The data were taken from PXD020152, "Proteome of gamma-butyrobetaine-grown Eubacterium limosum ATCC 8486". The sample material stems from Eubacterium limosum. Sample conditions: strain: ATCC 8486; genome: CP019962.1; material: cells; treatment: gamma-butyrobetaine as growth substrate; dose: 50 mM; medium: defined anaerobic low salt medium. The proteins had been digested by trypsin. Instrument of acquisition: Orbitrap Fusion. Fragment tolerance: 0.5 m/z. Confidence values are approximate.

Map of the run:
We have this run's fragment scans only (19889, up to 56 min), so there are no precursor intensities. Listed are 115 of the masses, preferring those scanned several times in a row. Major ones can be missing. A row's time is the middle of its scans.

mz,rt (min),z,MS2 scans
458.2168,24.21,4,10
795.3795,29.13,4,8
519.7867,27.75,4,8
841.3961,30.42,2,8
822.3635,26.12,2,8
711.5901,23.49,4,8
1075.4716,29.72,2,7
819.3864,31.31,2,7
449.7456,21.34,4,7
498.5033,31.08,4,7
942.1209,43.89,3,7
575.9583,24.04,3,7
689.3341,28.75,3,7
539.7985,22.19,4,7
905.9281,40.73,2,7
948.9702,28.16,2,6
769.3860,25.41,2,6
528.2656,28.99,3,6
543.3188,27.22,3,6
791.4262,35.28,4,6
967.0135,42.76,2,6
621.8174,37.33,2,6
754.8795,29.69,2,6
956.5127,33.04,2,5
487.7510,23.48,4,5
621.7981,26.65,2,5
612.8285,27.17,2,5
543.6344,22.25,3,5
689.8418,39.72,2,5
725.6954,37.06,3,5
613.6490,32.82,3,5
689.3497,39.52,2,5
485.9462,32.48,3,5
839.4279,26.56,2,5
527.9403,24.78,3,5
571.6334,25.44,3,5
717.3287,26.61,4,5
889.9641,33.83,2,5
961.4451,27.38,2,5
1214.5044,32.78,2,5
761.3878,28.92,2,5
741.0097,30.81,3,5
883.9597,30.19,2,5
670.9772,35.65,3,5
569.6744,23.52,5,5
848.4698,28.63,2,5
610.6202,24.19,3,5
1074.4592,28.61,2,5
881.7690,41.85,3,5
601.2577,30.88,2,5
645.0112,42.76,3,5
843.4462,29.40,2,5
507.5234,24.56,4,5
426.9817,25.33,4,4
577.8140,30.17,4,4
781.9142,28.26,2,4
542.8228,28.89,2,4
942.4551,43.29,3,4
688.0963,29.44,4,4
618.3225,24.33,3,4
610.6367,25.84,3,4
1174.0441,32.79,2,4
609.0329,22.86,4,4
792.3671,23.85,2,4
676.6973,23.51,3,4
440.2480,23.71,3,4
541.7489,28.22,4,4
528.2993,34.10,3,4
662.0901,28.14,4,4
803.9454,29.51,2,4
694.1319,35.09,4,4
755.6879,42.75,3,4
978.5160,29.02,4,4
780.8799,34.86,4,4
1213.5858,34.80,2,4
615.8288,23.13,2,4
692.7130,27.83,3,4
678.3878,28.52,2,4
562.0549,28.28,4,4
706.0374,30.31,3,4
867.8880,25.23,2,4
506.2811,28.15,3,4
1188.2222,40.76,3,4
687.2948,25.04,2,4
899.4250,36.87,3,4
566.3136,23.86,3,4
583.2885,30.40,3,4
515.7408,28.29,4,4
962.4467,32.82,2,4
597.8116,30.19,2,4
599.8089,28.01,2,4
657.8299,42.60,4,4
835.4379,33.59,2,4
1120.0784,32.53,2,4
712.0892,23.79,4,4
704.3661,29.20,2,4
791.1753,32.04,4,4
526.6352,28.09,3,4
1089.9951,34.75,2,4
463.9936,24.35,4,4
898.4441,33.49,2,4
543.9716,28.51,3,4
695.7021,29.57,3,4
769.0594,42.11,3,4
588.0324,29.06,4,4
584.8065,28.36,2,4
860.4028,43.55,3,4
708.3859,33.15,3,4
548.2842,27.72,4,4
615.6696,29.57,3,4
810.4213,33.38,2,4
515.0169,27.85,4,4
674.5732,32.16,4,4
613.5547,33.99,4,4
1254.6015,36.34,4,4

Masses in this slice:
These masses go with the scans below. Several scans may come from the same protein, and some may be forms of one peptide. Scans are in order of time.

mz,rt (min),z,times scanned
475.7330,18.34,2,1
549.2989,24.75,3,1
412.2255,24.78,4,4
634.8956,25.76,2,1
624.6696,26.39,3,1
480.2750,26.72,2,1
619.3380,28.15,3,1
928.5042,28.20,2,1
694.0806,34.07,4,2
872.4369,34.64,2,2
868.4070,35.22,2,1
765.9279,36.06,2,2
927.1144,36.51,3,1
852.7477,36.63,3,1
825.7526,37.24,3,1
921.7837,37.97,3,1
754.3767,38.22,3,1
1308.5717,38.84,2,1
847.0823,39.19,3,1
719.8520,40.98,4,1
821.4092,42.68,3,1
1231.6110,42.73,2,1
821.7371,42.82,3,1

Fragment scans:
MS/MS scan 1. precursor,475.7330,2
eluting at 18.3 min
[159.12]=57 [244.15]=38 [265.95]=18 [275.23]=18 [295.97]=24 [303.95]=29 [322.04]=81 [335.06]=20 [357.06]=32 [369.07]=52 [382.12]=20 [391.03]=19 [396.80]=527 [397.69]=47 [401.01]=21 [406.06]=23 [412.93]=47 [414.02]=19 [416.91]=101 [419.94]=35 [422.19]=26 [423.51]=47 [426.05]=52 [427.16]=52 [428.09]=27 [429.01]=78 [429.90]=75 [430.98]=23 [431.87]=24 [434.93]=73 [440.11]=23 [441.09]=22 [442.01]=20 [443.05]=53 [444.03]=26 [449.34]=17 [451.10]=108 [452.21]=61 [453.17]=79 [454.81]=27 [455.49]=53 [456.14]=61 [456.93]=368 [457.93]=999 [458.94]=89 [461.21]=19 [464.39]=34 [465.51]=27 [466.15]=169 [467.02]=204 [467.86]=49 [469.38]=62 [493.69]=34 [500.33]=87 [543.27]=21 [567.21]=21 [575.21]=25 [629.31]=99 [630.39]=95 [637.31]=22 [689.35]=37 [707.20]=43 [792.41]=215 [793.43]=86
Candidates:
1. SAYEGGAAPK, almost certain
Protein: phosphoenolpyruvate--glycerone phosphotransferase (dhaL, A0AAC9QR66)
Assignments:
- b2, 159.12
- y2, 244.15
- b3, 322.04
- y8²⁺, 396.80
- b4, 451.10
- p-H2O²⁺, 467.02
- y6, 500.33
- y7, 629.31
- b8-H2O, 689.35
- b8, 707.20
- y8, 792.41
- y8 isotope, 793.43

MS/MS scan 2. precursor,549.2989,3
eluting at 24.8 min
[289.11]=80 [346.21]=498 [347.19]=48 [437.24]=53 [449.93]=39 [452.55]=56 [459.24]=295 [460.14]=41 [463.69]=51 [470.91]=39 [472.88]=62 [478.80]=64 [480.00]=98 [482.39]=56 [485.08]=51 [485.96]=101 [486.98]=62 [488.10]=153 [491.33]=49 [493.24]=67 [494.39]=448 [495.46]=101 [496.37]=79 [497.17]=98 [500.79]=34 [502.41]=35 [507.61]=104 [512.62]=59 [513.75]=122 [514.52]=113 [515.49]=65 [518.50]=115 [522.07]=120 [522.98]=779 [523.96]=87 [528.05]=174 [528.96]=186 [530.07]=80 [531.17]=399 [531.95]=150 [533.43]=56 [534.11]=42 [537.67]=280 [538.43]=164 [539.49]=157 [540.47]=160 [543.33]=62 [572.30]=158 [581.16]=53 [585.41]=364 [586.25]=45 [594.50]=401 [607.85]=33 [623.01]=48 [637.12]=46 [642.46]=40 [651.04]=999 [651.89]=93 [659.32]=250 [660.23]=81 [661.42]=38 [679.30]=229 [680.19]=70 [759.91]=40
Candidates:
1. SPHHTISNISLIGGGR, almost certain
Protein: YifB family Mg chelatase-like AAA ATPase (PTZ04_06725, A0ABT5UNF5)
Assignments:
- y3, 289.11
- y4, 346.21
- y5, 459.24
- y5 isotope, 460.14
- b9²⁺, 494.39
- b10²⁺, 537.67
- y6, 572.30
- b11-H2O²⁺ or y12-H2O²⁺, 585.41
- y12²⁺ or b11²⁺, 594.50
- b12²⁺, 651.04
- y7, 659.32
- y7 isotope, 660.23
- b13²⁺, 679.30

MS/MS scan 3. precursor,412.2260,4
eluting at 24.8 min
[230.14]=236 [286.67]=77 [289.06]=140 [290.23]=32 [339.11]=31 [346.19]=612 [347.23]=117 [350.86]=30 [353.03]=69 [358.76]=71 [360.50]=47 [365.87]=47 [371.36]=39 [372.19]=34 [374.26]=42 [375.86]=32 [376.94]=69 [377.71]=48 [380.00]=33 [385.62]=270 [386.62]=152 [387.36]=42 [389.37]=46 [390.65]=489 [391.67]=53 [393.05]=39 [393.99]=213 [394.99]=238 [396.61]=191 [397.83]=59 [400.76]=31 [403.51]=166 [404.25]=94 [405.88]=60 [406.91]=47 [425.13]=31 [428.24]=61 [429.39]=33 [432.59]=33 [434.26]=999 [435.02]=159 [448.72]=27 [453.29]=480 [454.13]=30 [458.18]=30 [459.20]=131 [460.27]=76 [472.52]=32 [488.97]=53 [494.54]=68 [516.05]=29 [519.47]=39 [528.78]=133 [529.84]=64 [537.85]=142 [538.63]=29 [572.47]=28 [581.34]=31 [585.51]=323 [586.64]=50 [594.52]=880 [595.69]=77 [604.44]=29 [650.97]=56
The same neutral mass as scan 2, in a different charge state and at about the same time. Recurring here: that scan's b10²⁺, y3 and y4.
Candidates:
1. SPHHTISNISLIGGGR, almost certain
Protein: YifB family Mg chelatase-like AAA ATPase (PTZ04_06725, A0ABT5UNF5)
Assignments:
- b4²⁺ or y5²⁺, 230.14
- y3, 289.06
- y4, 346.19
- b12³⁺, 434.26
- b13³⁺, 453.29
- y5 or b4, 459.20
- b10-H2O²⁺, 528.78
- b10²⁺, 537.85
- b11-H2O²⁺ or y12-H2O²⁺, 585.51
- y12²⁺ or b11²⁺, 594.52

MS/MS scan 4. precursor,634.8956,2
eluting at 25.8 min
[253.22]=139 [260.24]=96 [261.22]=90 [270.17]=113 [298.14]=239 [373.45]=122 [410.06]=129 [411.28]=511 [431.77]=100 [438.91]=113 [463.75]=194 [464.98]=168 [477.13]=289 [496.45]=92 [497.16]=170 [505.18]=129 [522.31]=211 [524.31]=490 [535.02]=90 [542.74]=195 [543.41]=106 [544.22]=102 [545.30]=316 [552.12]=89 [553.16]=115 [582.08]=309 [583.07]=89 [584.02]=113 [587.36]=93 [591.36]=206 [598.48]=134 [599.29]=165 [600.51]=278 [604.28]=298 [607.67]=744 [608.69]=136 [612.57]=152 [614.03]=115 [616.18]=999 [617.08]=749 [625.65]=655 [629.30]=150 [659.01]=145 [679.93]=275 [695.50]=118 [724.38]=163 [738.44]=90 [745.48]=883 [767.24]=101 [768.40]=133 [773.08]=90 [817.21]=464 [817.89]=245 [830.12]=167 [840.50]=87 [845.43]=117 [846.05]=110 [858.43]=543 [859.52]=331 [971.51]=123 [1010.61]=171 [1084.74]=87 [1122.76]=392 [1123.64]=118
Candidates: not identified

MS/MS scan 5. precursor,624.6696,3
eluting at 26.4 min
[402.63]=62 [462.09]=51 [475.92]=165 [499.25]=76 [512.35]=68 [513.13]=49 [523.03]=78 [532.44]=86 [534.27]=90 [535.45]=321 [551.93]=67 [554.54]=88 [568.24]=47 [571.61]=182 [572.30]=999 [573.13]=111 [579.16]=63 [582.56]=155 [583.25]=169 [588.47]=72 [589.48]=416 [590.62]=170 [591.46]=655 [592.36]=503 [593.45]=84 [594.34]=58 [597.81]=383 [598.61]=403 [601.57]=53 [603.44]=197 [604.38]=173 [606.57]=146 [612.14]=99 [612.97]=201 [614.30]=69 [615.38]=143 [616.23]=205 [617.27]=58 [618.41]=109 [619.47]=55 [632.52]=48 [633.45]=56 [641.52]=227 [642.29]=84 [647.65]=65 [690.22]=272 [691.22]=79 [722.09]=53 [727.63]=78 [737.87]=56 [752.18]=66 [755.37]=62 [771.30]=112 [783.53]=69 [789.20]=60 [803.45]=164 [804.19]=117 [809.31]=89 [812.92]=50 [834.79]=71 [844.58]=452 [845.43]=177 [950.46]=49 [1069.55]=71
Candidates:
1. LAGEKPVNIM[Oxidation]LVGDSGAGK, almost certain
Protein: Phosphoenolpyruvate carboxykinase (PTZ04_14335, A0ABT5UR66)
Assignments:
- y10²⁺, 475.92
- b5, 499.25
- y11²⁺, 532.44
- y6, 534.27
- b10²⁺, 535.45
- y12²⁺, 589.48
- y7, 591.46
- b12²⁺, 641.52
- y8, 690.22
- y8 isotope, 691.22
- b14²⁺, 727.63
- b15²⁺, 771.30
- y9, 803.45
- b8, 809.31
- y17²⁺, 844.58
- y10, 950.46
- b10, 1069.55

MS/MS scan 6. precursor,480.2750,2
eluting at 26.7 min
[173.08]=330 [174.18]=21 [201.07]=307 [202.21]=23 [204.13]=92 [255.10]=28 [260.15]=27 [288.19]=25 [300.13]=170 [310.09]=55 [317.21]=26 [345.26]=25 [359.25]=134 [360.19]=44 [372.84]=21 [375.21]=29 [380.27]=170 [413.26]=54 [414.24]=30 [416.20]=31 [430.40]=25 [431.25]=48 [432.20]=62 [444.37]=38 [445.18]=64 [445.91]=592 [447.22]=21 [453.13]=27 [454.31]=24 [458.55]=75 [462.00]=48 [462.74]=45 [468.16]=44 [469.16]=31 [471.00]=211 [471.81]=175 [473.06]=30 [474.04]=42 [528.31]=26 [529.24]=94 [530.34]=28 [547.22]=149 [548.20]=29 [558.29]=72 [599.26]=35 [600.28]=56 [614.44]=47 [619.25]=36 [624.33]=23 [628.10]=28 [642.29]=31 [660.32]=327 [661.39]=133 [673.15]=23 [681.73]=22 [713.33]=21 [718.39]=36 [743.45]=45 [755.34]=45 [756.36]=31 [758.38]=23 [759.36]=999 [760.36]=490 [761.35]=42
Candidates:
1. SIVIN[Deamidated]GDLK, almost certain
Protein: Phosphoenolpyruvate carboxykinase (PTZ04_14335, A0ABT5UR66)
Assignments:
- a2, 173.08
- b2, 201.07
- y2, 260.15
- b3, 300.13
- y3, 375.21
- y7²⁺, 380.27
- b4, 413.26
- y4, 432.20
- p-H2O²⁺, 471.00
- b5, 528.31
- y5-H2O, 529.24
- y5-H2O isotope, 530.34
- y5, 547.22
- y5 isotope, 548.20
- y6-H2O, 642.29
- y6, 660.32
- y6 isotope, 661.39
- y7, 759.36
- y7 isotope, 760.36

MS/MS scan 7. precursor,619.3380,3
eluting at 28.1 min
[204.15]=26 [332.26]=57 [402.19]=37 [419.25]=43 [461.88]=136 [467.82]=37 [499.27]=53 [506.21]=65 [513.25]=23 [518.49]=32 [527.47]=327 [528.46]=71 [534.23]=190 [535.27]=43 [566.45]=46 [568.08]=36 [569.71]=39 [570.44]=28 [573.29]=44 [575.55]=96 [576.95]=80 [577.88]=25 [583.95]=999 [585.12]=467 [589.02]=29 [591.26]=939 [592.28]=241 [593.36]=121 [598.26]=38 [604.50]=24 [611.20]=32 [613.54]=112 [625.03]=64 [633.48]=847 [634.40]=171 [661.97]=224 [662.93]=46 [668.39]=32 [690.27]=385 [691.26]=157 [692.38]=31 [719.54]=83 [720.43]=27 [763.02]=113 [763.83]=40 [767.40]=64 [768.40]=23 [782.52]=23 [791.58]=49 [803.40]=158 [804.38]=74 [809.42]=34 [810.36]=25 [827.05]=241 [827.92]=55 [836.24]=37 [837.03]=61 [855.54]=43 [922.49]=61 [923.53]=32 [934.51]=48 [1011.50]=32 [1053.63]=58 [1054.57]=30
Compared with scan 5, the neutral mass is about 15.99 Da lighter. Recurring here: that scan's b5, b8, y6, y7, y8 and y9. Moved by the same mass, divided by the ion's charge: scan 5's b10 to 1053.63, b10²⁺ to 527.47, b12²⁺ to 633.48, b14²⁺ to 719.54, b15²⁺ to 763.02.
Candidates:
1. LAGEKPVNIMLVGDSGAGK, almost certain
Protein: Phosphoenolpyruvate carboxykinase (PTZ04_14335, A0ABT5UR66)
Assignments:
- y2, 204.15
- y4, 332.26
- y5, 419.25
- b9²⁺, 461.88
- y10²⁺, 467.82
- b5, 499.27
- b10²⁺, 527.47
- y6, 534.23
- y6 isotope, 535.27
- b11²⁺, 583.95
- y7, 591.26
- y7 isotope, 592.28
- p-H2O³⁺, 613.54
- b12²⁺, 633.48
- b13²⁺, 661.97
- y8, 690.27
- y8 isotope, 691.26
- b14²⁺, 719.54
- b15²⁺, 763.02
- y9, 803.40
- y9 isotope, 804.38
- b8, 809.42
- b17²⁺, 827.05
- b18²⁺, 855.54
- b9, 922.49
- b9 isotope, 923.53
- y10, 934.51
- b10, 1053.63
- b10 isotope, 1054.57

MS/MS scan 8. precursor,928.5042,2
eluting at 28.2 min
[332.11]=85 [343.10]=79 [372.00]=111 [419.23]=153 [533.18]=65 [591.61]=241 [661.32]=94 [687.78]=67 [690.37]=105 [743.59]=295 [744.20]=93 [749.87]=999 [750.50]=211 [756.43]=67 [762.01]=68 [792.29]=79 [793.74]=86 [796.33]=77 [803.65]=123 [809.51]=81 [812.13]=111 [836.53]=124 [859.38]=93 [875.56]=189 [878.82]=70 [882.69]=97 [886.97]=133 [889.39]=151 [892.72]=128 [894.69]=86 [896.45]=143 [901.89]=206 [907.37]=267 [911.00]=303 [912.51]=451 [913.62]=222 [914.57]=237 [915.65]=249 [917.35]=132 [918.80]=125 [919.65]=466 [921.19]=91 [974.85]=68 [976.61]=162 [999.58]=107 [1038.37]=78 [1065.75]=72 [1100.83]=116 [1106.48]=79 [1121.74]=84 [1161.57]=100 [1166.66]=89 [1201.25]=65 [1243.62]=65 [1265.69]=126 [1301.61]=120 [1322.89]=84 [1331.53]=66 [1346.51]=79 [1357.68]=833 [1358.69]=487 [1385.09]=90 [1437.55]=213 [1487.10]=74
Same neutral mass as scan 7, at another charge and at about the same time. Recurring here: that scan's b8, y4, y5 and y8.
Candidates:
1. LAGEKPVNIMLVGDSGAGK, almost certain
Protein: Phosphoenolpyruvate carboxykinase (PTZ04_14335, A0ABT5UR66)
Assignments:
- y4, 332.11
- a4, 343.10
- y5, 419.23
- y8, 690.37
- y15²⁺, 743.59
- b8-NH3, 792.29
- b8, 809.51
- y17²⁺, 836.53
- p-H2O²⁺, 919.65
- y12, 1161.57
- b11, 1166.66
- y13-NH3, 1243.62
- b12, 1265.69
- y14, 1357.68
- y14 isotope, 1358.69

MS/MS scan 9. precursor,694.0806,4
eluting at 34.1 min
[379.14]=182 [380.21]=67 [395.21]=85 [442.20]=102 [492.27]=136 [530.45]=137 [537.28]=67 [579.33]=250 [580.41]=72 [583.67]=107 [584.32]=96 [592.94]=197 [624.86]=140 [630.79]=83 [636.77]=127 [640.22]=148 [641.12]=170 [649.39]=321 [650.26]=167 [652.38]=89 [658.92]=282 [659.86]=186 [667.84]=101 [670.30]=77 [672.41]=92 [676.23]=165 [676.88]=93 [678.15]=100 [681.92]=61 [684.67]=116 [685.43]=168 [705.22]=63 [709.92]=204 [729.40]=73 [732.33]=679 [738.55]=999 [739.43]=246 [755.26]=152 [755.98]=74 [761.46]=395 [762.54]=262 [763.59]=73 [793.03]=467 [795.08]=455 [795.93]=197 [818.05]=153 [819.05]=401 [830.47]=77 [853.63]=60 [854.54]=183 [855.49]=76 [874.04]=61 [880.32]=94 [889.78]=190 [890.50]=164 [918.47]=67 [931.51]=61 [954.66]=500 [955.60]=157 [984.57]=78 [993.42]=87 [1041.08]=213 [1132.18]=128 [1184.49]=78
Candidates:
1. KEYFTELDSAIGDGDHGMNLSIGFR isolated at M+1, almost certain
Protein: phosphoenolpyruvate--glycerone phosphotransferase (dhaL, A0AAC9QR66)
Assignments:
- y3, 379.14
- y3 isotope, 380.21
- y4, 492.27
- y15³⁺, 530.45
- y5, 579.33
- y5 isotope, 580.41
- b10²⁺, 592.94
- b11²⁺, 649.39
- y12²⁺ or b5-NH3, 652.38
- b12²⁺, 678.15
- y13²⁺, 709.92
- y14-H2O²⁺, 729.40
- b20³⁺, 732.33
- y14²⁺, 738.55
- b21³⁺, 761.46
- y15²⁺, 795.08
- b23³⁺, 818.05
- y16²⁺, 830.47
- y17²⁺, 874.04
- b16²⁺, 889.78
- b17²⁺, 918.47
- y18²⁺, 931.51
- b19²⁺, 1041.08
- b21-H2O²⁺, 1132.18
- b10, 1184.49

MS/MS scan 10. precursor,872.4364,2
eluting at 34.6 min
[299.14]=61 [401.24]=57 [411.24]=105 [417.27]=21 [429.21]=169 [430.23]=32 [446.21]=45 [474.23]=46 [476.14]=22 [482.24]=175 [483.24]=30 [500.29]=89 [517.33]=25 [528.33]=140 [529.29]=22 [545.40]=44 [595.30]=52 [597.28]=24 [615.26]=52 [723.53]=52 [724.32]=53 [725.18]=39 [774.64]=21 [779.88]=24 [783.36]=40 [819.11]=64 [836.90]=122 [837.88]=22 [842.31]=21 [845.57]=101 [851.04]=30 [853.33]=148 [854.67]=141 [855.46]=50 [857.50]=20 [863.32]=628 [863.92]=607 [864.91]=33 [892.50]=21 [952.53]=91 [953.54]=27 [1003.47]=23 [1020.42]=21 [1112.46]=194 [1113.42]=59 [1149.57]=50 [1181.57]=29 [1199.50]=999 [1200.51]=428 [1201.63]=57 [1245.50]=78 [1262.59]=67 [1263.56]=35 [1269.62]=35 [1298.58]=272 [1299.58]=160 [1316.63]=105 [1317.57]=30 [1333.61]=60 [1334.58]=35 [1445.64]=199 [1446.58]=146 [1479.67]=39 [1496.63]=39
Candidates:
1. QGLFVSC[Carbamidomethyl]VEEIAYTK, almost certain
Protein: Glucose-1-phosphate thymidylyltransferase (rfbA, A0AAC9QTH1)
Assignments:
- b3, 299.14
- y3, 411.24
- b4-NH3, 429.21
- b4-NH3 isotope, 430.23
- b4, 446.21
- y4, 482.24
- y4 isotope, 483.24
- a5, 517.33
- b5-NH3, 528.33
- b5-NH3 isotope, 529.29
- b5, 545.40
- y5, 595.30
- b6-NH3, 615.26
- y6, 724.32
- y13²⁺, 779.88
- y7, 853.33
- p-H2O²⁺, 863.32
- y8, 952.53
- y8 isotope, 953.54
- b9-NH3, 1003.47
- b9, 1020.42
- y9, 1112.46
- y9 isotope, 1113.42
- b10, 1149.57
- y10-H2O, 1181.57
- y10, 1199.50
- y10 isotope, 1200.51
- b11-NH3, 1245.50
- b11, 1262.59
- b11 isotope, 1263.56
- y11, 1298.58
- y11 isotope, 1299.58
- b12-NH3, 1316.63
- b12-NH3 isotope, 1317.57
- b12, 1333.61
- b12 isotope, 1334.58
- y12, 1445.64
- y12 isotope, 1446.58
- b13-NH3, 1479.67
- b13, 1496.63

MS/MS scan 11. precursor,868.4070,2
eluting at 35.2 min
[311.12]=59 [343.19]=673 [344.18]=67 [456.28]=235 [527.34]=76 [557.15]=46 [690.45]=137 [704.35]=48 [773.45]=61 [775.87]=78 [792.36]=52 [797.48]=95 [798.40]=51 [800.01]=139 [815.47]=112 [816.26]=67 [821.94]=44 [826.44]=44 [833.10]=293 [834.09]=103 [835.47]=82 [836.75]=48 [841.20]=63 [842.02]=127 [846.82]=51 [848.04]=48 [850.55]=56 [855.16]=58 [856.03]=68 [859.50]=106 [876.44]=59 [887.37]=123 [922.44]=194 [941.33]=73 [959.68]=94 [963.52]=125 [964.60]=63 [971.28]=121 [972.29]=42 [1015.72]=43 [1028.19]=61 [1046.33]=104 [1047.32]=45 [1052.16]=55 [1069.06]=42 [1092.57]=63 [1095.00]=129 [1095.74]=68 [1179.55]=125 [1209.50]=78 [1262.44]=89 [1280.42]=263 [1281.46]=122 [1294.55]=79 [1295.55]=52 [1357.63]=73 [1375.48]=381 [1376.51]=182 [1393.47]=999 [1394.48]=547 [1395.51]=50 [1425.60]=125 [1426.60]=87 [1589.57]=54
Candidates:
1. FYMDSESWYAIPVK, almost certain
Protein: Phosphoenolpyruvate carboxykinase (PTZ04_14335, A0ABT5UR66)
Assignments:
- b2, 311.12
- y3, 343.19
- y4, 456.28
- y5, 527.34
- b4, 557.15
- y6, 690.45
- y12-H2O²⁺, 704.35
- p-H2O²⁺, 859.50
- y7, 876.44
- y8, 963.52
- y8 isotope, 964.60
- b8, 1046.33
- b8 isotope, 1047.32
- y9, 1092.57
- y10, 1179.55
- b9, 1209.50
- b10-H2O, 1262.44
- b10, 1280.42
- b10 isotope, 1281.46
- y11, 1294.55
- y11 isotope, 1295.55
- b11-H2O, 1375.48
- b11-H2O isotope, 1376.51
- b11, 1393.47
- b11 isotope, 1394.48
- y12, 1425.60
- y12 isotope, 1426.60
- b13, 1589.57

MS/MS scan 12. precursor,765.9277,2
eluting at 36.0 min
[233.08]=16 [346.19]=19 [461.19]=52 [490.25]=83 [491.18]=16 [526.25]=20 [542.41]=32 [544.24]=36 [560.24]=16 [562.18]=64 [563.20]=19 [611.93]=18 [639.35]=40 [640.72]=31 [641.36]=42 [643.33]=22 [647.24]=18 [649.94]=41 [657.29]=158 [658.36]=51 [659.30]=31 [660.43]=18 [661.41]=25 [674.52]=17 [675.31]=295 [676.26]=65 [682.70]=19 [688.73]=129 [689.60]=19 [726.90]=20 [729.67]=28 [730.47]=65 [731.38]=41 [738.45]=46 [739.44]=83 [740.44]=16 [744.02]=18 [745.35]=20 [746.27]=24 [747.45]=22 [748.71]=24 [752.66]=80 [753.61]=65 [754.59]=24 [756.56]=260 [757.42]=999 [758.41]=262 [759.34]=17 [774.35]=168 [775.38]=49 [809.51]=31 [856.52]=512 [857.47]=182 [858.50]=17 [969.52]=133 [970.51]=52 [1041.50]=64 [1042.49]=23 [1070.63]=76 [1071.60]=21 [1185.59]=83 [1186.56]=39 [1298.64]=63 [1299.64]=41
Candidates:
1. TMLDTLVPAVETLK, almost certain
Protein: phosphoenolpyruvate--glycerone phosphotransferase (dhaL, A0AAC9QR66)
Assignments:
- b2, 233.08
- b4, 461.19
- y4, 490.25
- y4 isotope, 491.18
- b5-H2O, 544.24
- b5, 562.18
- b5 isotope, 563.20
- y6-NH3, 643.33
- y12²⁺, 649.94
- b6-H2O, 657.29
- b6-H2O isotope, 658.36
- b6, 675.31
- b6 isotope, 676.26
- y7-H2O, 739.44
- a7, 746.27
- y7, 757.42
- y7 isotope, 758.41
- b7, 774.35
- b7 isotope, 775.38
- y8, 856.52
- y8 isotope, 857.47
- y9, 969.52
- y9 isotope, 970.51
- b10, 1041.50
- b10 isotope, 1042.49
- y10, 1070.63
- y10 isotope, 1071.60
- y11, 1185.59
- y11 isotope, 1186.56
- y12, 1298.64
- y12 isotope, 1299.64

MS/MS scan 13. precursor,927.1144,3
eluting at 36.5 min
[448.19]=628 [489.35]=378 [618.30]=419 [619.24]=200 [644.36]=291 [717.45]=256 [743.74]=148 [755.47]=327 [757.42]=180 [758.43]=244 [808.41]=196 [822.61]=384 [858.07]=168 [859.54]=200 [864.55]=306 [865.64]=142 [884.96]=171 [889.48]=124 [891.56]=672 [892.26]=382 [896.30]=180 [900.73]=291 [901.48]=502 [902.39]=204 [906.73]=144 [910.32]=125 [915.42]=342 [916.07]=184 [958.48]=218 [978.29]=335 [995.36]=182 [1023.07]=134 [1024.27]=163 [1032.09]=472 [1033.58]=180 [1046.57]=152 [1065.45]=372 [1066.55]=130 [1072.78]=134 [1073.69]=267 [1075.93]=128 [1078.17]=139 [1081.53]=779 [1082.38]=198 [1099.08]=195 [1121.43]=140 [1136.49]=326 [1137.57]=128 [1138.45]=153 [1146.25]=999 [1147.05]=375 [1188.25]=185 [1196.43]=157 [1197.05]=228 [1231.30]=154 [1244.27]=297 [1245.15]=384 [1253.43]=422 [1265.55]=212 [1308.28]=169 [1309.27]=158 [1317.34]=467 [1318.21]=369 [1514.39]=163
Candidates:
1. GM[Oxidation]AWLDTGTHDSLIEASNFVETIQK, almost certain
Protein: Glucose-1-phosphate thymidylyltransferase (rfbA, A0AAC9QTH1)
Assignments:
- y4, 489.35
- y5, 618.30
- y5 isotope, 619.24
- y6, 717.45
- b15²⁺, 822.61
- b16²⁺, 858.07
- y7, 864.55
- y7 isotope, 865.64
- b17²⁺, 901.48
- y16²⁺, 916.07
- b18²⁺, 958.48
- y8, 978.29
- y18²⁺, 995.36
- b19-H2O²⁺, 1023.07
- b19²⁺, 1032.09
- y9, 1065.45
- y9 isotope, 1066.55
- b20²⁺, 1081.53
- y10, 1136.49
- y10 isotope, 1137.57
- b21²⁺, 1146.25
- b22²⁺, 1196.43
- b23²⁺, 1253.43
- y11, 1265.55
- b24-H2O²⁺, 1308.28
- b24²⁺, 1317.34

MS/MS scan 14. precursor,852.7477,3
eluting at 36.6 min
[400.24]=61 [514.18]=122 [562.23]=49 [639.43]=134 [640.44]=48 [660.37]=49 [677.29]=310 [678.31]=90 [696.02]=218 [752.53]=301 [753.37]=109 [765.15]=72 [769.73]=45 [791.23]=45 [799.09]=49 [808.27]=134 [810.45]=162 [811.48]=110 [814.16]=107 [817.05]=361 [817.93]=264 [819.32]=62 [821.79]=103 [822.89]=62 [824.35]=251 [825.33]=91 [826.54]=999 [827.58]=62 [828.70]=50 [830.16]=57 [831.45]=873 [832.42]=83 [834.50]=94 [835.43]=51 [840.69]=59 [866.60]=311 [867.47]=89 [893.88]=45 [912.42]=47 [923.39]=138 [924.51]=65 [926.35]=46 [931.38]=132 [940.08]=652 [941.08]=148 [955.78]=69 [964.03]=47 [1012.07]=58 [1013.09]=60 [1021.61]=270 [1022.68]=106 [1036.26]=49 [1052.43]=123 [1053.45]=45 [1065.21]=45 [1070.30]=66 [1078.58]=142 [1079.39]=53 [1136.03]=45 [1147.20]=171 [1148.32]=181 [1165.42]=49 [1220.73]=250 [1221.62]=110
Candidates:
1. AIGHLDPGAASSAEILEVFYNHM[Oxidation]P isolated at M+1, almost certain
Protein: phosphoenolpyruvate--glycerone phosphotransferase (dhaL, A0AAC9QR66)
Assignments:
- y3, 400.24
- y4, 514.18
- b14²⁺, 639.43
- y5, 677.29
- y5 isotope, 678.31
- b15²⁺, 696.02
- b16²⁺, 752.53
- b23³⁺, 814.16
- b17²⁺, 817.05
- y6, 824.35
- y6 isotope, 825.33
- y14²⁺, 826.54
- b18²⁺, 866.60
- y7, 923.39
- y7 isotope, 924.51
- y17²⁺, 926.35
- b19²⁺, 940.08
- b20²⁺, 1021.61
- y8, 1052.43
- y8 isotope, 1053.45
- b21²⁺, 1078.58
- b22²⁺, 1147.20
- y9, 1165.42
- b23²⁺, 1220.73

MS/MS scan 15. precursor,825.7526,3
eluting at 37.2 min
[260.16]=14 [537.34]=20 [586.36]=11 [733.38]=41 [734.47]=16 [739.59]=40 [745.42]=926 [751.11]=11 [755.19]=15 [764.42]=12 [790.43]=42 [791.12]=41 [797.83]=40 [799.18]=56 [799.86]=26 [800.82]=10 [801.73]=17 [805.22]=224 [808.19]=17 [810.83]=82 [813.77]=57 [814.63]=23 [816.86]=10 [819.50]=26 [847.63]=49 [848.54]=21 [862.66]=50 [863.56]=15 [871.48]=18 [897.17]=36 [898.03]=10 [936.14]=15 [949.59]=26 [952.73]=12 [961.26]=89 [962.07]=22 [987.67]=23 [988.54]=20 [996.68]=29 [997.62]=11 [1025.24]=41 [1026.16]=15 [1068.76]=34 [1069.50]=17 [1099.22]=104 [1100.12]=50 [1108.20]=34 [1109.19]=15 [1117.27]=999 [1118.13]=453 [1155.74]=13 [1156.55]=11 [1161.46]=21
Candidates:
1. QLPSGAQVSFLVDHFDFPNDIK isolated at M+1, almost certain
Protein: Phosphoenolpyruvate carboxykinase (PTZ04_14335, A0ABT5UR66)
Assignments:
- y6, 733.38
- y6 isotope, 734.47
- y20³⁺, 745.42
- b15-H2O²⁺, 805.22
- b15²⁺, 813.77
- p-H2O³⁺, 819.50
- y14²⁺, 847.63
- b16-H2O²⁺, 862.66
- y15²⁺, 897.17
- y16²⁺, 961.26
- y17²⁺, 996.68
- y18²⁺, 1025.24
- y19²⁺, 1068.76
- b20-H2O²⁺, 1099.22
- y20²⁺, 1117.27

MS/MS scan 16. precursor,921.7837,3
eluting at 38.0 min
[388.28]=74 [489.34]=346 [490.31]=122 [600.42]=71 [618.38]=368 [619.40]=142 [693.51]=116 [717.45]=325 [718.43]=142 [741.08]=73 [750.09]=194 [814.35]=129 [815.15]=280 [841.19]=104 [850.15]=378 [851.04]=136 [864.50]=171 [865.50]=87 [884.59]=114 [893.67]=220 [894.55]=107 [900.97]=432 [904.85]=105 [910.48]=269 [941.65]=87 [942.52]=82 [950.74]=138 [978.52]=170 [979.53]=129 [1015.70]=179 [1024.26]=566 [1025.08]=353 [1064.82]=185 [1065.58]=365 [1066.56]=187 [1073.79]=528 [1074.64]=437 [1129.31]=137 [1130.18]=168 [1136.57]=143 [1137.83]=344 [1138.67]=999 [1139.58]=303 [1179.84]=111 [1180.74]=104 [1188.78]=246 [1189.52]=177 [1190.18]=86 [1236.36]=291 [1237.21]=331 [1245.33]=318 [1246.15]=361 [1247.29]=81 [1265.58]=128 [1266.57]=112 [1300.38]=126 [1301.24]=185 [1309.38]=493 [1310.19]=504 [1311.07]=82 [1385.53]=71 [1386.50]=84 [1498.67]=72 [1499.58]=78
Compared with scan 13, the neutral mass is about 15.99 Da lighter. The peaks in common include scan 13's y4, y5, y6, y7, y8, y9, y10 and y11. Shifted by that mass, divided by the ion's charge: scan 13's b16²⁺ to 850.15, b17²⁺ to 893.67, b18²⁺ to 950.74, b19²⁺ to 1024.26, b20²⁺ to 1073.79.
Candidates:
1. GMAWLDTGTHDSLIEASNFVETIQK, almost certain
Protein: Glucose-1-phosphate thymidylyltransferase (rfbA, A0AAC9QTH1)
Assignments:
- y3, 388.28
- y4, 489.34
- y4 isotope, 490.31
- y5-H2O, 600.42
- y5, 618.38
- y5 isotope, 619.40
- b13²⁺, 693.51
- y6, 717.45
- y6 isotope, 718.43
- b14-H2O²⁺, 741.08
- b14²⁺, 750.09
- b8-H2O or b15²⁺, 814.35
- b16-H2O²⁺, 841.19
- b16²⁺, 850.15
- y7, 864.50
- y7 isotope, 865.50
- b17-H2O²⁺, 884.59
- b17²⁺, 893.67
- b18-H2O²⁺, 941.65
- b18²⁺, 950.74
- y8, 978.52
- y8 isotope, 979.53
- b19²⁺, 1024.26
- y9, 1065.58
- y9 isotope, 1066.56
- b20²⁺, 1073.79
- b21-H2O²⁺, 1129.31
- y10, 1136.57
- b21²⁺, 1137.83
- b22-H2O²⁺, 1179.84
- b22²⁺, 1188.78
- b23-H2O²⁺, 1236.36
- b23²⁺, 1245.33
- y11, 1265.58
- y11 isotope, 1266.57
- b24-H2O²⁺, 1300.38
- b24²⁺, 1309.38
- b13, 1385.53
- b14, 1498.67
- b14 isotope, 1499.58

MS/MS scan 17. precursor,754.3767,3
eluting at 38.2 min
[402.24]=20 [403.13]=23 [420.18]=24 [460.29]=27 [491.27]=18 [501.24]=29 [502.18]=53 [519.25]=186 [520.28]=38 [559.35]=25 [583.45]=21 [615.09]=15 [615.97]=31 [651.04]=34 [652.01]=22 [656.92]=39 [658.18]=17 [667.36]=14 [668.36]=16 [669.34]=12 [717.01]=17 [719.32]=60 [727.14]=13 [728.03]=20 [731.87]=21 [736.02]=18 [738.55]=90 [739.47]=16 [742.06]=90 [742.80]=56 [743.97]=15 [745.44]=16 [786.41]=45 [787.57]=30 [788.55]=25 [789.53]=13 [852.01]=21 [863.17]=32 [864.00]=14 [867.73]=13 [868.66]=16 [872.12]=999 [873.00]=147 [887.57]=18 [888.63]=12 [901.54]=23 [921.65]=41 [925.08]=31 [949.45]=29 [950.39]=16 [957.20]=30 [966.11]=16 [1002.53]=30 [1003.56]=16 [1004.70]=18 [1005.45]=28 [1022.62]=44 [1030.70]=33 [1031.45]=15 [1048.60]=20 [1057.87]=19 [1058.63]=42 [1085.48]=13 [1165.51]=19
Candidates:
1. SNFAVPGLYFYDNDVVEIAK, almost certain
Protein: Glucose-1-phosphate thymidylyltransferase (rfbA, A0AAC9QTH1)
Assignments:
- b4-NH3, 403.13
- b4, 420.18
- y4, 460.29
- b5-H2O, 501.24
- b5-NH3, 502.18
- b5, 519.25
- b5 isotope, 520.28
- y5, 559.35
- y10²⁺, 583.45
- y11²⁺, 656.92
- y12²⁺, 738.55
- b8, 786.41
- b15²⁺, 852.01
- y15²⁺, 872.12
- b16²⁺, 901.54
- y16²⁺, 921.65
- b9, 949.45
- b9 isotope, 950.39
- y9, 1002.53
- y9 isotope, 1003.56
- b18²⁺, 1022.62
- y18²⁺, 1030.70

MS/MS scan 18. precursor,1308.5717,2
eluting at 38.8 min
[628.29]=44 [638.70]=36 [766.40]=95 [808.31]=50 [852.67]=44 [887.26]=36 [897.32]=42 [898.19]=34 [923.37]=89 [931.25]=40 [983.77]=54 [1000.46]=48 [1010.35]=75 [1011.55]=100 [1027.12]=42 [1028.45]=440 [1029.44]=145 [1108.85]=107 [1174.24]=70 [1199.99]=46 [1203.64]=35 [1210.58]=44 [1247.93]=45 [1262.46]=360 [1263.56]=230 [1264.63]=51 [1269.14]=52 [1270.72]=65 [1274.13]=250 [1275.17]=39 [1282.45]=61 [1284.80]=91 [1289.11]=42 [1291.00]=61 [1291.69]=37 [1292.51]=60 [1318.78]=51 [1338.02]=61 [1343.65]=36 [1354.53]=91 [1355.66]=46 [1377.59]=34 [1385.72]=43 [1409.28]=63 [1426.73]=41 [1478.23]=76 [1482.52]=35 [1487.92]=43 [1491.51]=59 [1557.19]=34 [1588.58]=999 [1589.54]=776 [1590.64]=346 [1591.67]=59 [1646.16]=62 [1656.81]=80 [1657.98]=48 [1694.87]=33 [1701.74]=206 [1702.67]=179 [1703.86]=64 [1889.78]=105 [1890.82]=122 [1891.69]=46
Candidates:
1. EDGVYYGMLPNDPEIDYFGYMK, highly likely
Protein: Phosphoenolpyruvate carboxykinase (PTZ04_14335, A0ABT5UR66)
Assignments:
- y5-NH3, 628.29
- b7-H2O, 766.40
- y6, 808.31
- a8, 887.26
- b8-H2O, 897.32
- y7, 923.37
- a9, 1000.46
- b9-H2O, 1010.35
- y17²⁺, 1027.12
- b9, 1028.45
- b9 isotope, 1029.44
- y18²⁺, 1108.85
- y10, 1262.46
- y10 isotope, 1263.56
- b12, 1354.53
- b12 isotope, 1355.66
- y11, 1377.59
- y13, 1588.58
- y13 isotope, 1589.54
- y14, 1701.74
- y14 isotope, 1702.67
- y16, 1889.78
- y16 isotope, 1890.82

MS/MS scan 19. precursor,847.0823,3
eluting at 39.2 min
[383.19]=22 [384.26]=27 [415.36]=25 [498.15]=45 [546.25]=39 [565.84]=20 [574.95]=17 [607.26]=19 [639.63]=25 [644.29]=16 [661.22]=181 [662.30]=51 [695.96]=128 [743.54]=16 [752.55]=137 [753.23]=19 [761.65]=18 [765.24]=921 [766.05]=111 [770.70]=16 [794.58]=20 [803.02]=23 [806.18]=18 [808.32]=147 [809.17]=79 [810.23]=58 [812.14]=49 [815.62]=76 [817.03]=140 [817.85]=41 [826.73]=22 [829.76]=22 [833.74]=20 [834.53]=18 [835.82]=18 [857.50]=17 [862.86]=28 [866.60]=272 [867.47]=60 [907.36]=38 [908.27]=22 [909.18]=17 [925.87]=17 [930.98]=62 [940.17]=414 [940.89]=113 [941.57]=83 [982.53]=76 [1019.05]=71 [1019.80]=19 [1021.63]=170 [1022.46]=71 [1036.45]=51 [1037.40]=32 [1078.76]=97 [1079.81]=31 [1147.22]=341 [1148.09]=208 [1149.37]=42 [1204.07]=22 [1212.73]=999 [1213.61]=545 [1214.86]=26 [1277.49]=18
Candidates:
1. AIGHLDPGAASSAEILEVFYNHMP, almost certain
Protein: phosphoenolpyruvate--glycerone phosphotransferase (dhaL, A0AAC9QR66)
Assignments:
- y3, 384.26
- y4, 498.15
- y5, 661.22
- y5 isotope, 662.30
- b15²⁺, 695.96
- b16²⁺, 752.55
- b22³⁺, 765.24
- y6, 808.32
- y6 isotope, 809.17
- b17²⁺, 817.03
- b18²⁺, 866.60
- y7, 907.36
- y7 isotope, 908.27
- b19-H2O²⁺, 930.98
- b19²⁺, 940.17
- b20²⁺, 1021.63
- y8, 1036.45
- y8 isotope, 1037.40
- b21²⁺, 1078.76
- b22²⁺, 1147.22
- b23²⁺, 1212.73

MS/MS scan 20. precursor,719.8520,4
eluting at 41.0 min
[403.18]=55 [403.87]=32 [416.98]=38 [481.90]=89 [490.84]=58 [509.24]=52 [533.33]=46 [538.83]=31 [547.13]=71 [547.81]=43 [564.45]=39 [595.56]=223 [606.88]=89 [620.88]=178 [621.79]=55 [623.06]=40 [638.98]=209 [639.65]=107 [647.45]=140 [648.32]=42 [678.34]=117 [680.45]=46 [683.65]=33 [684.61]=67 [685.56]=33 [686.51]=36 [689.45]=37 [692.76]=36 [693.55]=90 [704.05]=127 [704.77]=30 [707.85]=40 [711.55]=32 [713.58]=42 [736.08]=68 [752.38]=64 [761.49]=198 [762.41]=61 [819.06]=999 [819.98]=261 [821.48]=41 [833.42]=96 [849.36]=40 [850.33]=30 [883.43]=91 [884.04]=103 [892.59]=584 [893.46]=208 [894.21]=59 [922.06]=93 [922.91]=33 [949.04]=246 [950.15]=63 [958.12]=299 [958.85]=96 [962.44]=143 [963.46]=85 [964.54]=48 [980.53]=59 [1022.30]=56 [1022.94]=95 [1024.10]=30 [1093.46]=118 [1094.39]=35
Candidates:
1. IDDAHAPIEMFDDLDTALAVFSEGKR, almost certain
Protein: Phosphoenolpyruvate carboxykinase (PTZ04_14335, A0ABT5UR66)
Assignments:
- b9²⁺, 481.90
- y16³⁺, 595.56
- b11²⁺, 620.88
- y12²⁺, 647.45
- b12²⁺, 678.34
- y13²⁺, 704.05
- y14²⁺, 761.49
- y15²⁺, 819.06
- b8, 833.42
- y16-H2O²⁺ or y24³⁺, 883.43
- y16²⁺, 892.59
- y25³⁺, 922.06
- y17-H2O²⁺, 949.04
- y17²⁺, 958.12
- b9, 962.44
- b9 isotope, 963.46
- y18²⁺, 1022.94
- b10, 1093.46
- b10 isotope, 1094.39

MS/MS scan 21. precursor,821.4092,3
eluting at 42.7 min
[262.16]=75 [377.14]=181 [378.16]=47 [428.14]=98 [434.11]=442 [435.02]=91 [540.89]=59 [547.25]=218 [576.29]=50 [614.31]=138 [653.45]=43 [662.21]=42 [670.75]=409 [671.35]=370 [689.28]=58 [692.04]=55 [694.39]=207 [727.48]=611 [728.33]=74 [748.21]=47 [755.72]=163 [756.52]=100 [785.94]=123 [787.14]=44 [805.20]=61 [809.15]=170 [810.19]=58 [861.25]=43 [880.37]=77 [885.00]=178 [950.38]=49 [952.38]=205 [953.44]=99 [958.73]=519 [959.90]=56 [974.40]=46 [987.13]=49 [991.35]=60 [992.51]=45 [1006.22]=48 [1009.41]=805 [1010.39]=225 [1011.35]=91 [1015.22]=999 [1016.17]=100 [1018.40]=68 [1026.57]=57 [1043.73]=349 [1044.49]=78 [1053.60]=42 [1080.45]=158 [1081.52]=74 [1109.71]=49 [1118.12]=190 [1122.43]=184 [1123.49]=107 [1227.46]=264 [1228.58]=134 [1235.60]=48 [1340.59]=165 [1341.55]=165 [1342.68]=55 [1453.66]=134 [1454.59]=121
Candidates:
1. VQEAPNGLAEAFIIGEEFIGDDK, almost certain
Protein: Glucose-1-phosphate thymidylyltransferase (rfbA, A0AAC9QTH1)
Assignments:
- y2, 262.16
- y3, 377.14
- y3 isotope, 378.16
- b4, 428.14
- y4, 434.11
- y4 isotope, 435.02
- b11²⁺, 540.89
- y5, 547.25
- b12²⁺, 614.31
- b13²⁺, 670.75
- y12²⁺, 692.04
- y6, 694.39
- y13²⁺ or b14²⁺, 727.48
- b15²⁺, 755.72
- y7-H2O, 805.20
- b9, 880.37
- b17²⁺, 885.00
- y8, 952.38
- y8 isotope, 953.44
- b18²⁺, 958.73
- y9 or b10, 1009.41
- b19²⁺, 1015.22
- y19²⁺, 1018.40
- b20²⁺, 1043.73
- y20²⁺, 1053.60
- b11, 1080.45
- b11 isotope, 1081.52
- y21²⁺, 1118.12
- y10, 1122.43
- y10 isotope, 1123.49
- b12, 1227.46
- b12 isotope, 1228.58
- y11, 1235.60
- b13, 1340.59
- b13 isotope, 1341.55
- y13 or b14, 1453.66

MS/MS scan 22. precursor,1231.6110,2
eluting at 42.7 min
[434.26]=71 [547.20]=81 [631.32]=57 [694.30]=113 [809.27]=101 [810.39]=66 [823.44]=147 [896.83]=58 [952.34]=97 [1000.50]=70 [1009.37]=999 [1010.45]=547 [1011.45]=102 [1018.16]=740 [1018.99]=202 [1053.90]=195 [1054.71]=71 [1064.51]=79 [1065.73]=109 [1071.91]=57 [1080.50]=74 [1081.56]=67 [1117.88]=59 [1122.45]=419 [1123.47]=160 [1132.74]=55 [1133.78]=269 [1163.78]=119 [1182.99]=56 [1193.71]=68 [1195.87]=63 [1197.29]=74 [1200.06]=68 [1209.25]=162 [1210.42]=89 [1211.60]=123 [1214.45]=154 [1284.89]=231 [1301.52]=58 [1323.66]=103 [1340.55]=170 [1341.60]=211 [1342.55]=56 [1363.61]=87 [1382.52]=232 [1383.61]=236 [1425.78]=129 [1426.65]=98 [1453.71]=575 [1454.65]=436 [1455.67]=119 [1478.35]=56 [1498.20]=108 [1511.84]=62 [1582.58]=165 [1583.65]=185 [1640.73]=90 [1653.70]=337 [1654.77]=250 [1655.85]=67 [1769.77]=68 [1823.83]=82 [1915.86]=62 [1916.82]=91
The same neutral mass as scan 21, at another charge and at about the same time. Shared peaks include scan 21's y4, y5, y6, y8, y10, y19²⁺, y20²⁺ and y21²⁺.
Candidates:
1. VQEAPNGLAEAFIIGEEFIGDDK, almost certain
Protein: Glucose-1-phosphate thymidylyltransferase (rfbA, A0AAC9QTH1)
Assignments:
- y4, 434.26
- y5, 547.20
- y6, 694.30
- b8, 809.27
- b8 isotope, 810.39
- y7, 823.44
- y8, 952.34
- y9 or b10, 1009.37
- y19²⁺, 1018.16
- y20²⁺, 1053.90
- b11, 1080.50
- y21²⁺, 1117.88
- y10, 1122.45
- y10 isotope, 1123.47
- b13-NH3, 1323.66
- b13, 1340.55
- y12, 1382.52
- y12 isotope, 1383.61
- y13 or b14, 1453.71
- y14, 1582.58
- y14 isotope, 1583.65
- y15, 1653.70
- y15 isotope, 1654.77
- y17, 1823.83
- b18, 1915.86

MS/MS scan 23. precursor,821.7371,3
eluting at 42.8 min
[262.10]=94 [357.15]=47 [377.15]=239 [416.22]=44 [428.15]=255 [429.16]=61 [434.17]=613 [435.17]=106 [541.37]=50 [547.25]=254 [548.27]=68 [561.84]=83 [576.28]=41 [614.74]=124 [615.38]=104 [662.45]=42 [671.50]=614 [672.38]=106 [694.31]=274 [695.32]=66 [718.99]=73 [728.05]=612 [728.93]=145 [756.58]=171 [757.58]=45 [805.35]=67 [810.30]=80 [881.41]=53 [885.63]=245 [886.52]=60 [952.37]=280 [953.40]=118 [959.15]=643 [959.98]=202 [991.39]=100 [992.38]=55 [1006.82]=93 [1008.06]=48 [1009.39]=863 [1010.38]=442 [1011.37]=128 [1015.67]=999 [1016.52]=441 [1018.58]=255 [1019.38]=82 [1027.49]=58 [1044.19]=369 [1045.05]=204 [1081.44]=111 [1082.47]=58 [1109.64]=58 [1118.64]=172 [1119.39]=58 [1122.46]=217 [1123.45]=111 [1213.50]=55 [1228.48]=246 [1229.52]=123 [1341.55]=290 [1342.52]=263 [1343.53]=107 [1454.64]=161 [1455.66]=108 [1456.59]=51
Against scan 22, the neutral mass is about 0.98 Da heavier. The peaks in common include scan 22's y4, y5, y6, y8, y10 and y19²⁺.
Candidates:
1. VQEAPN[Deamidated]GLAEAFIIGEEFIGDDK, highly likely
Protein: Glucose-1-phosphate thymidylyltransferase (rfbA, A0AAC9QTH1)
Assignments:
- y2, 262.10
- b3, 357.15
- y3, 377.15
- y4-H2O, 416.22
- b4, 428.15
- b4 isotope, 429.16
- y4, 434.17
- y4 isotope, 435.17
- b11²⁺, 541.37
- y5, 547.25
- y5 isotope, 548.27
- y10²⁺, 561.84
- b12²⁺, 614.74
- b13-H2O²⁺, 662.45
- b13²⁺, 671.50
- y6, 694.31
- y6 isotope, 695.32
- b14²⁺, 728.05
- b15²⁺, 756.58
- y7-H2O, 805.35
- b8, 810.30
- b9, 881.41
- b17²⁺, 885.63
- y8, 952.37
- y8 isotope, 953.40
- b18²⁺, 959.15
- y9-H2O, 991.39
- y9, 1009.39
- b19²⁺, 1015.67
- y19²⁺, 1018.58
- b20²⁺, 1044.19
- b11, 1081.44
- b11 isotope, 1082.47
- y21-H2O²⁺, 1109.64
- y21²⁺, 1118.64
- y10, 1122.46
- y10 isotope, 1123.45
- b12, 1228.48
- b12 isotope, 1229.52
- b13, 1341.55
- b13 isotope, 1342.52
- b14, 1454.64
- b14 isotope, 1455.66

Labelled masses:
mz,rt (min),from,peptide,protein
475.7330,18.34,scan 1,SAYEGGAAPK,dhaL
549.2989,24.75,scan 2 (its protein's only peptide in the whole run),SPHHTISNISLIGGGR,YifB family Mg chelatase-like AAA ATPase (A0ABT5UNF5) (rests on one peptide)
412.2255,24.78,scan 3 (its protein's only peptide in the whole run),SPHHTISNISLIGGGR,YifB family Mg chelatase-like AAA ATPase (A0ABT5UNF5) (rests on one peptide)
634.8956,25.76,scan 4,unassigned,-
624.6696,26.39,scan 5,LAGEKPVNIM[Oxidation]LVGDSGAGK,Phosphoenolpyruvate carboxykinase (A0ABT5UR66)
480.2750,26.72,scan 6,SIVIN[Deamidated]GDLK,Phosphoenolpyruvate carboxykinase (A0ABT5UR66)
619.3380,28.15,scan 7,LAGEKPVNIMLVGDSGAGK,Phosphoenolpyruvate carboxykinase (A0ABT5UR66)
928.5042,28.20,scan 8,LAGEKPVNIMLVGDSGAGK,Phosphoenolpyruvate carboxykinase (A0ABT5UR66)
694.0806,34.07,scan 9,KEYFTELDSAIGDGDHGMNLSIGFR isolated at M+1,dhaL
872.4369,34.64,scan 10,QGLFVSC[Carbamidomethyl]VEEIAYTK,rfbA
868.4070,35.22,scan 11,FYMDSESWYAIPVK,Phosphoenolpyruvate carboxykinase (A0ABT5UR66)
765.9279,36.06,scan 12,TMLDTLVPAVETLK,dhaL
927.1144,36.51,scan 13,GM[Oxidation]AWLDTGTHDSLIEASNFVETIQK,rfbA
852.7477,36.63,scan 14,AIGHLDPGAASSAEILEVFYNHM[Oxidation]P isolated at M+1,dhaL
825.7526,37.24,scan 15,QLPSGAQVSFLVDHFDFPNDIK isolated at M+1,Phosphoenolpyruvate carboxykinase (A0ABT5UR66)
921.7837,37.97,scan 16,GMAWLDTGTHDSLIEASNFVETIQK,rfbA
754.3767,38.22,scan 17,SNFAVPGLYFYDNDVVEIAK,rfbA
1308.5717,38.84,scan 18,EDGVYYGMLPNDPEIDYFGYMK,Phosphoenolpyruvate carboxykinase (A0ABT5UR66)
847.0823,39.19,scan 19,AIGHLDPGAASSAEILEVFYNHMP,dhaL
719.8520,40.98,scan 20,IDDAHAPIEMFDDLDTALAVFSEGKR,Phosphoenolpyruvate carboxykinase (A0ABT5UR66)
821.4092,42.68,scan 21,VQEAPNGLAEAFIIGEEFIGDDK,rfbA
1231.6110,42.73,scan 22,VQEAPNGLAEAFIIGEEFIGDDK,rfbA
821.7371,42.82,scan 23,VQEAPN[Deamidated]GLAEAFIIGEEFIGDDK,rfbA

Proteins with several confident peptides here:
- Scans 1, 9, 12, 14 and 19: 4 peptides of phosphoenolpyruvate--glycerone phosphotransferase (dhaL, A0AAC9QR66). These scans cover residues 26-50, 135-158 and 192-215 of its 215 residues.
- Scans 5, 6, 7, 8, 11, 15, 18 and 20: 6 peptides of Phosphoenolpyruvate carboxykinase (PTZ04_14335, A0ABT5UR66). These scans cover residues 9-17, 171-192, 238-251, 314-335, 363-381 and 485-510 of its 589 residues.
- Scans 10, 13, 16, 17, 21, 22 and 23: 4 peptides of Glucose-1-phosphate thymidylyltransferase (rfbA, A0AAC9QTH1). These scans cover residues 79-101, 166-185, 218-242 and 244-258 of its 293 residues.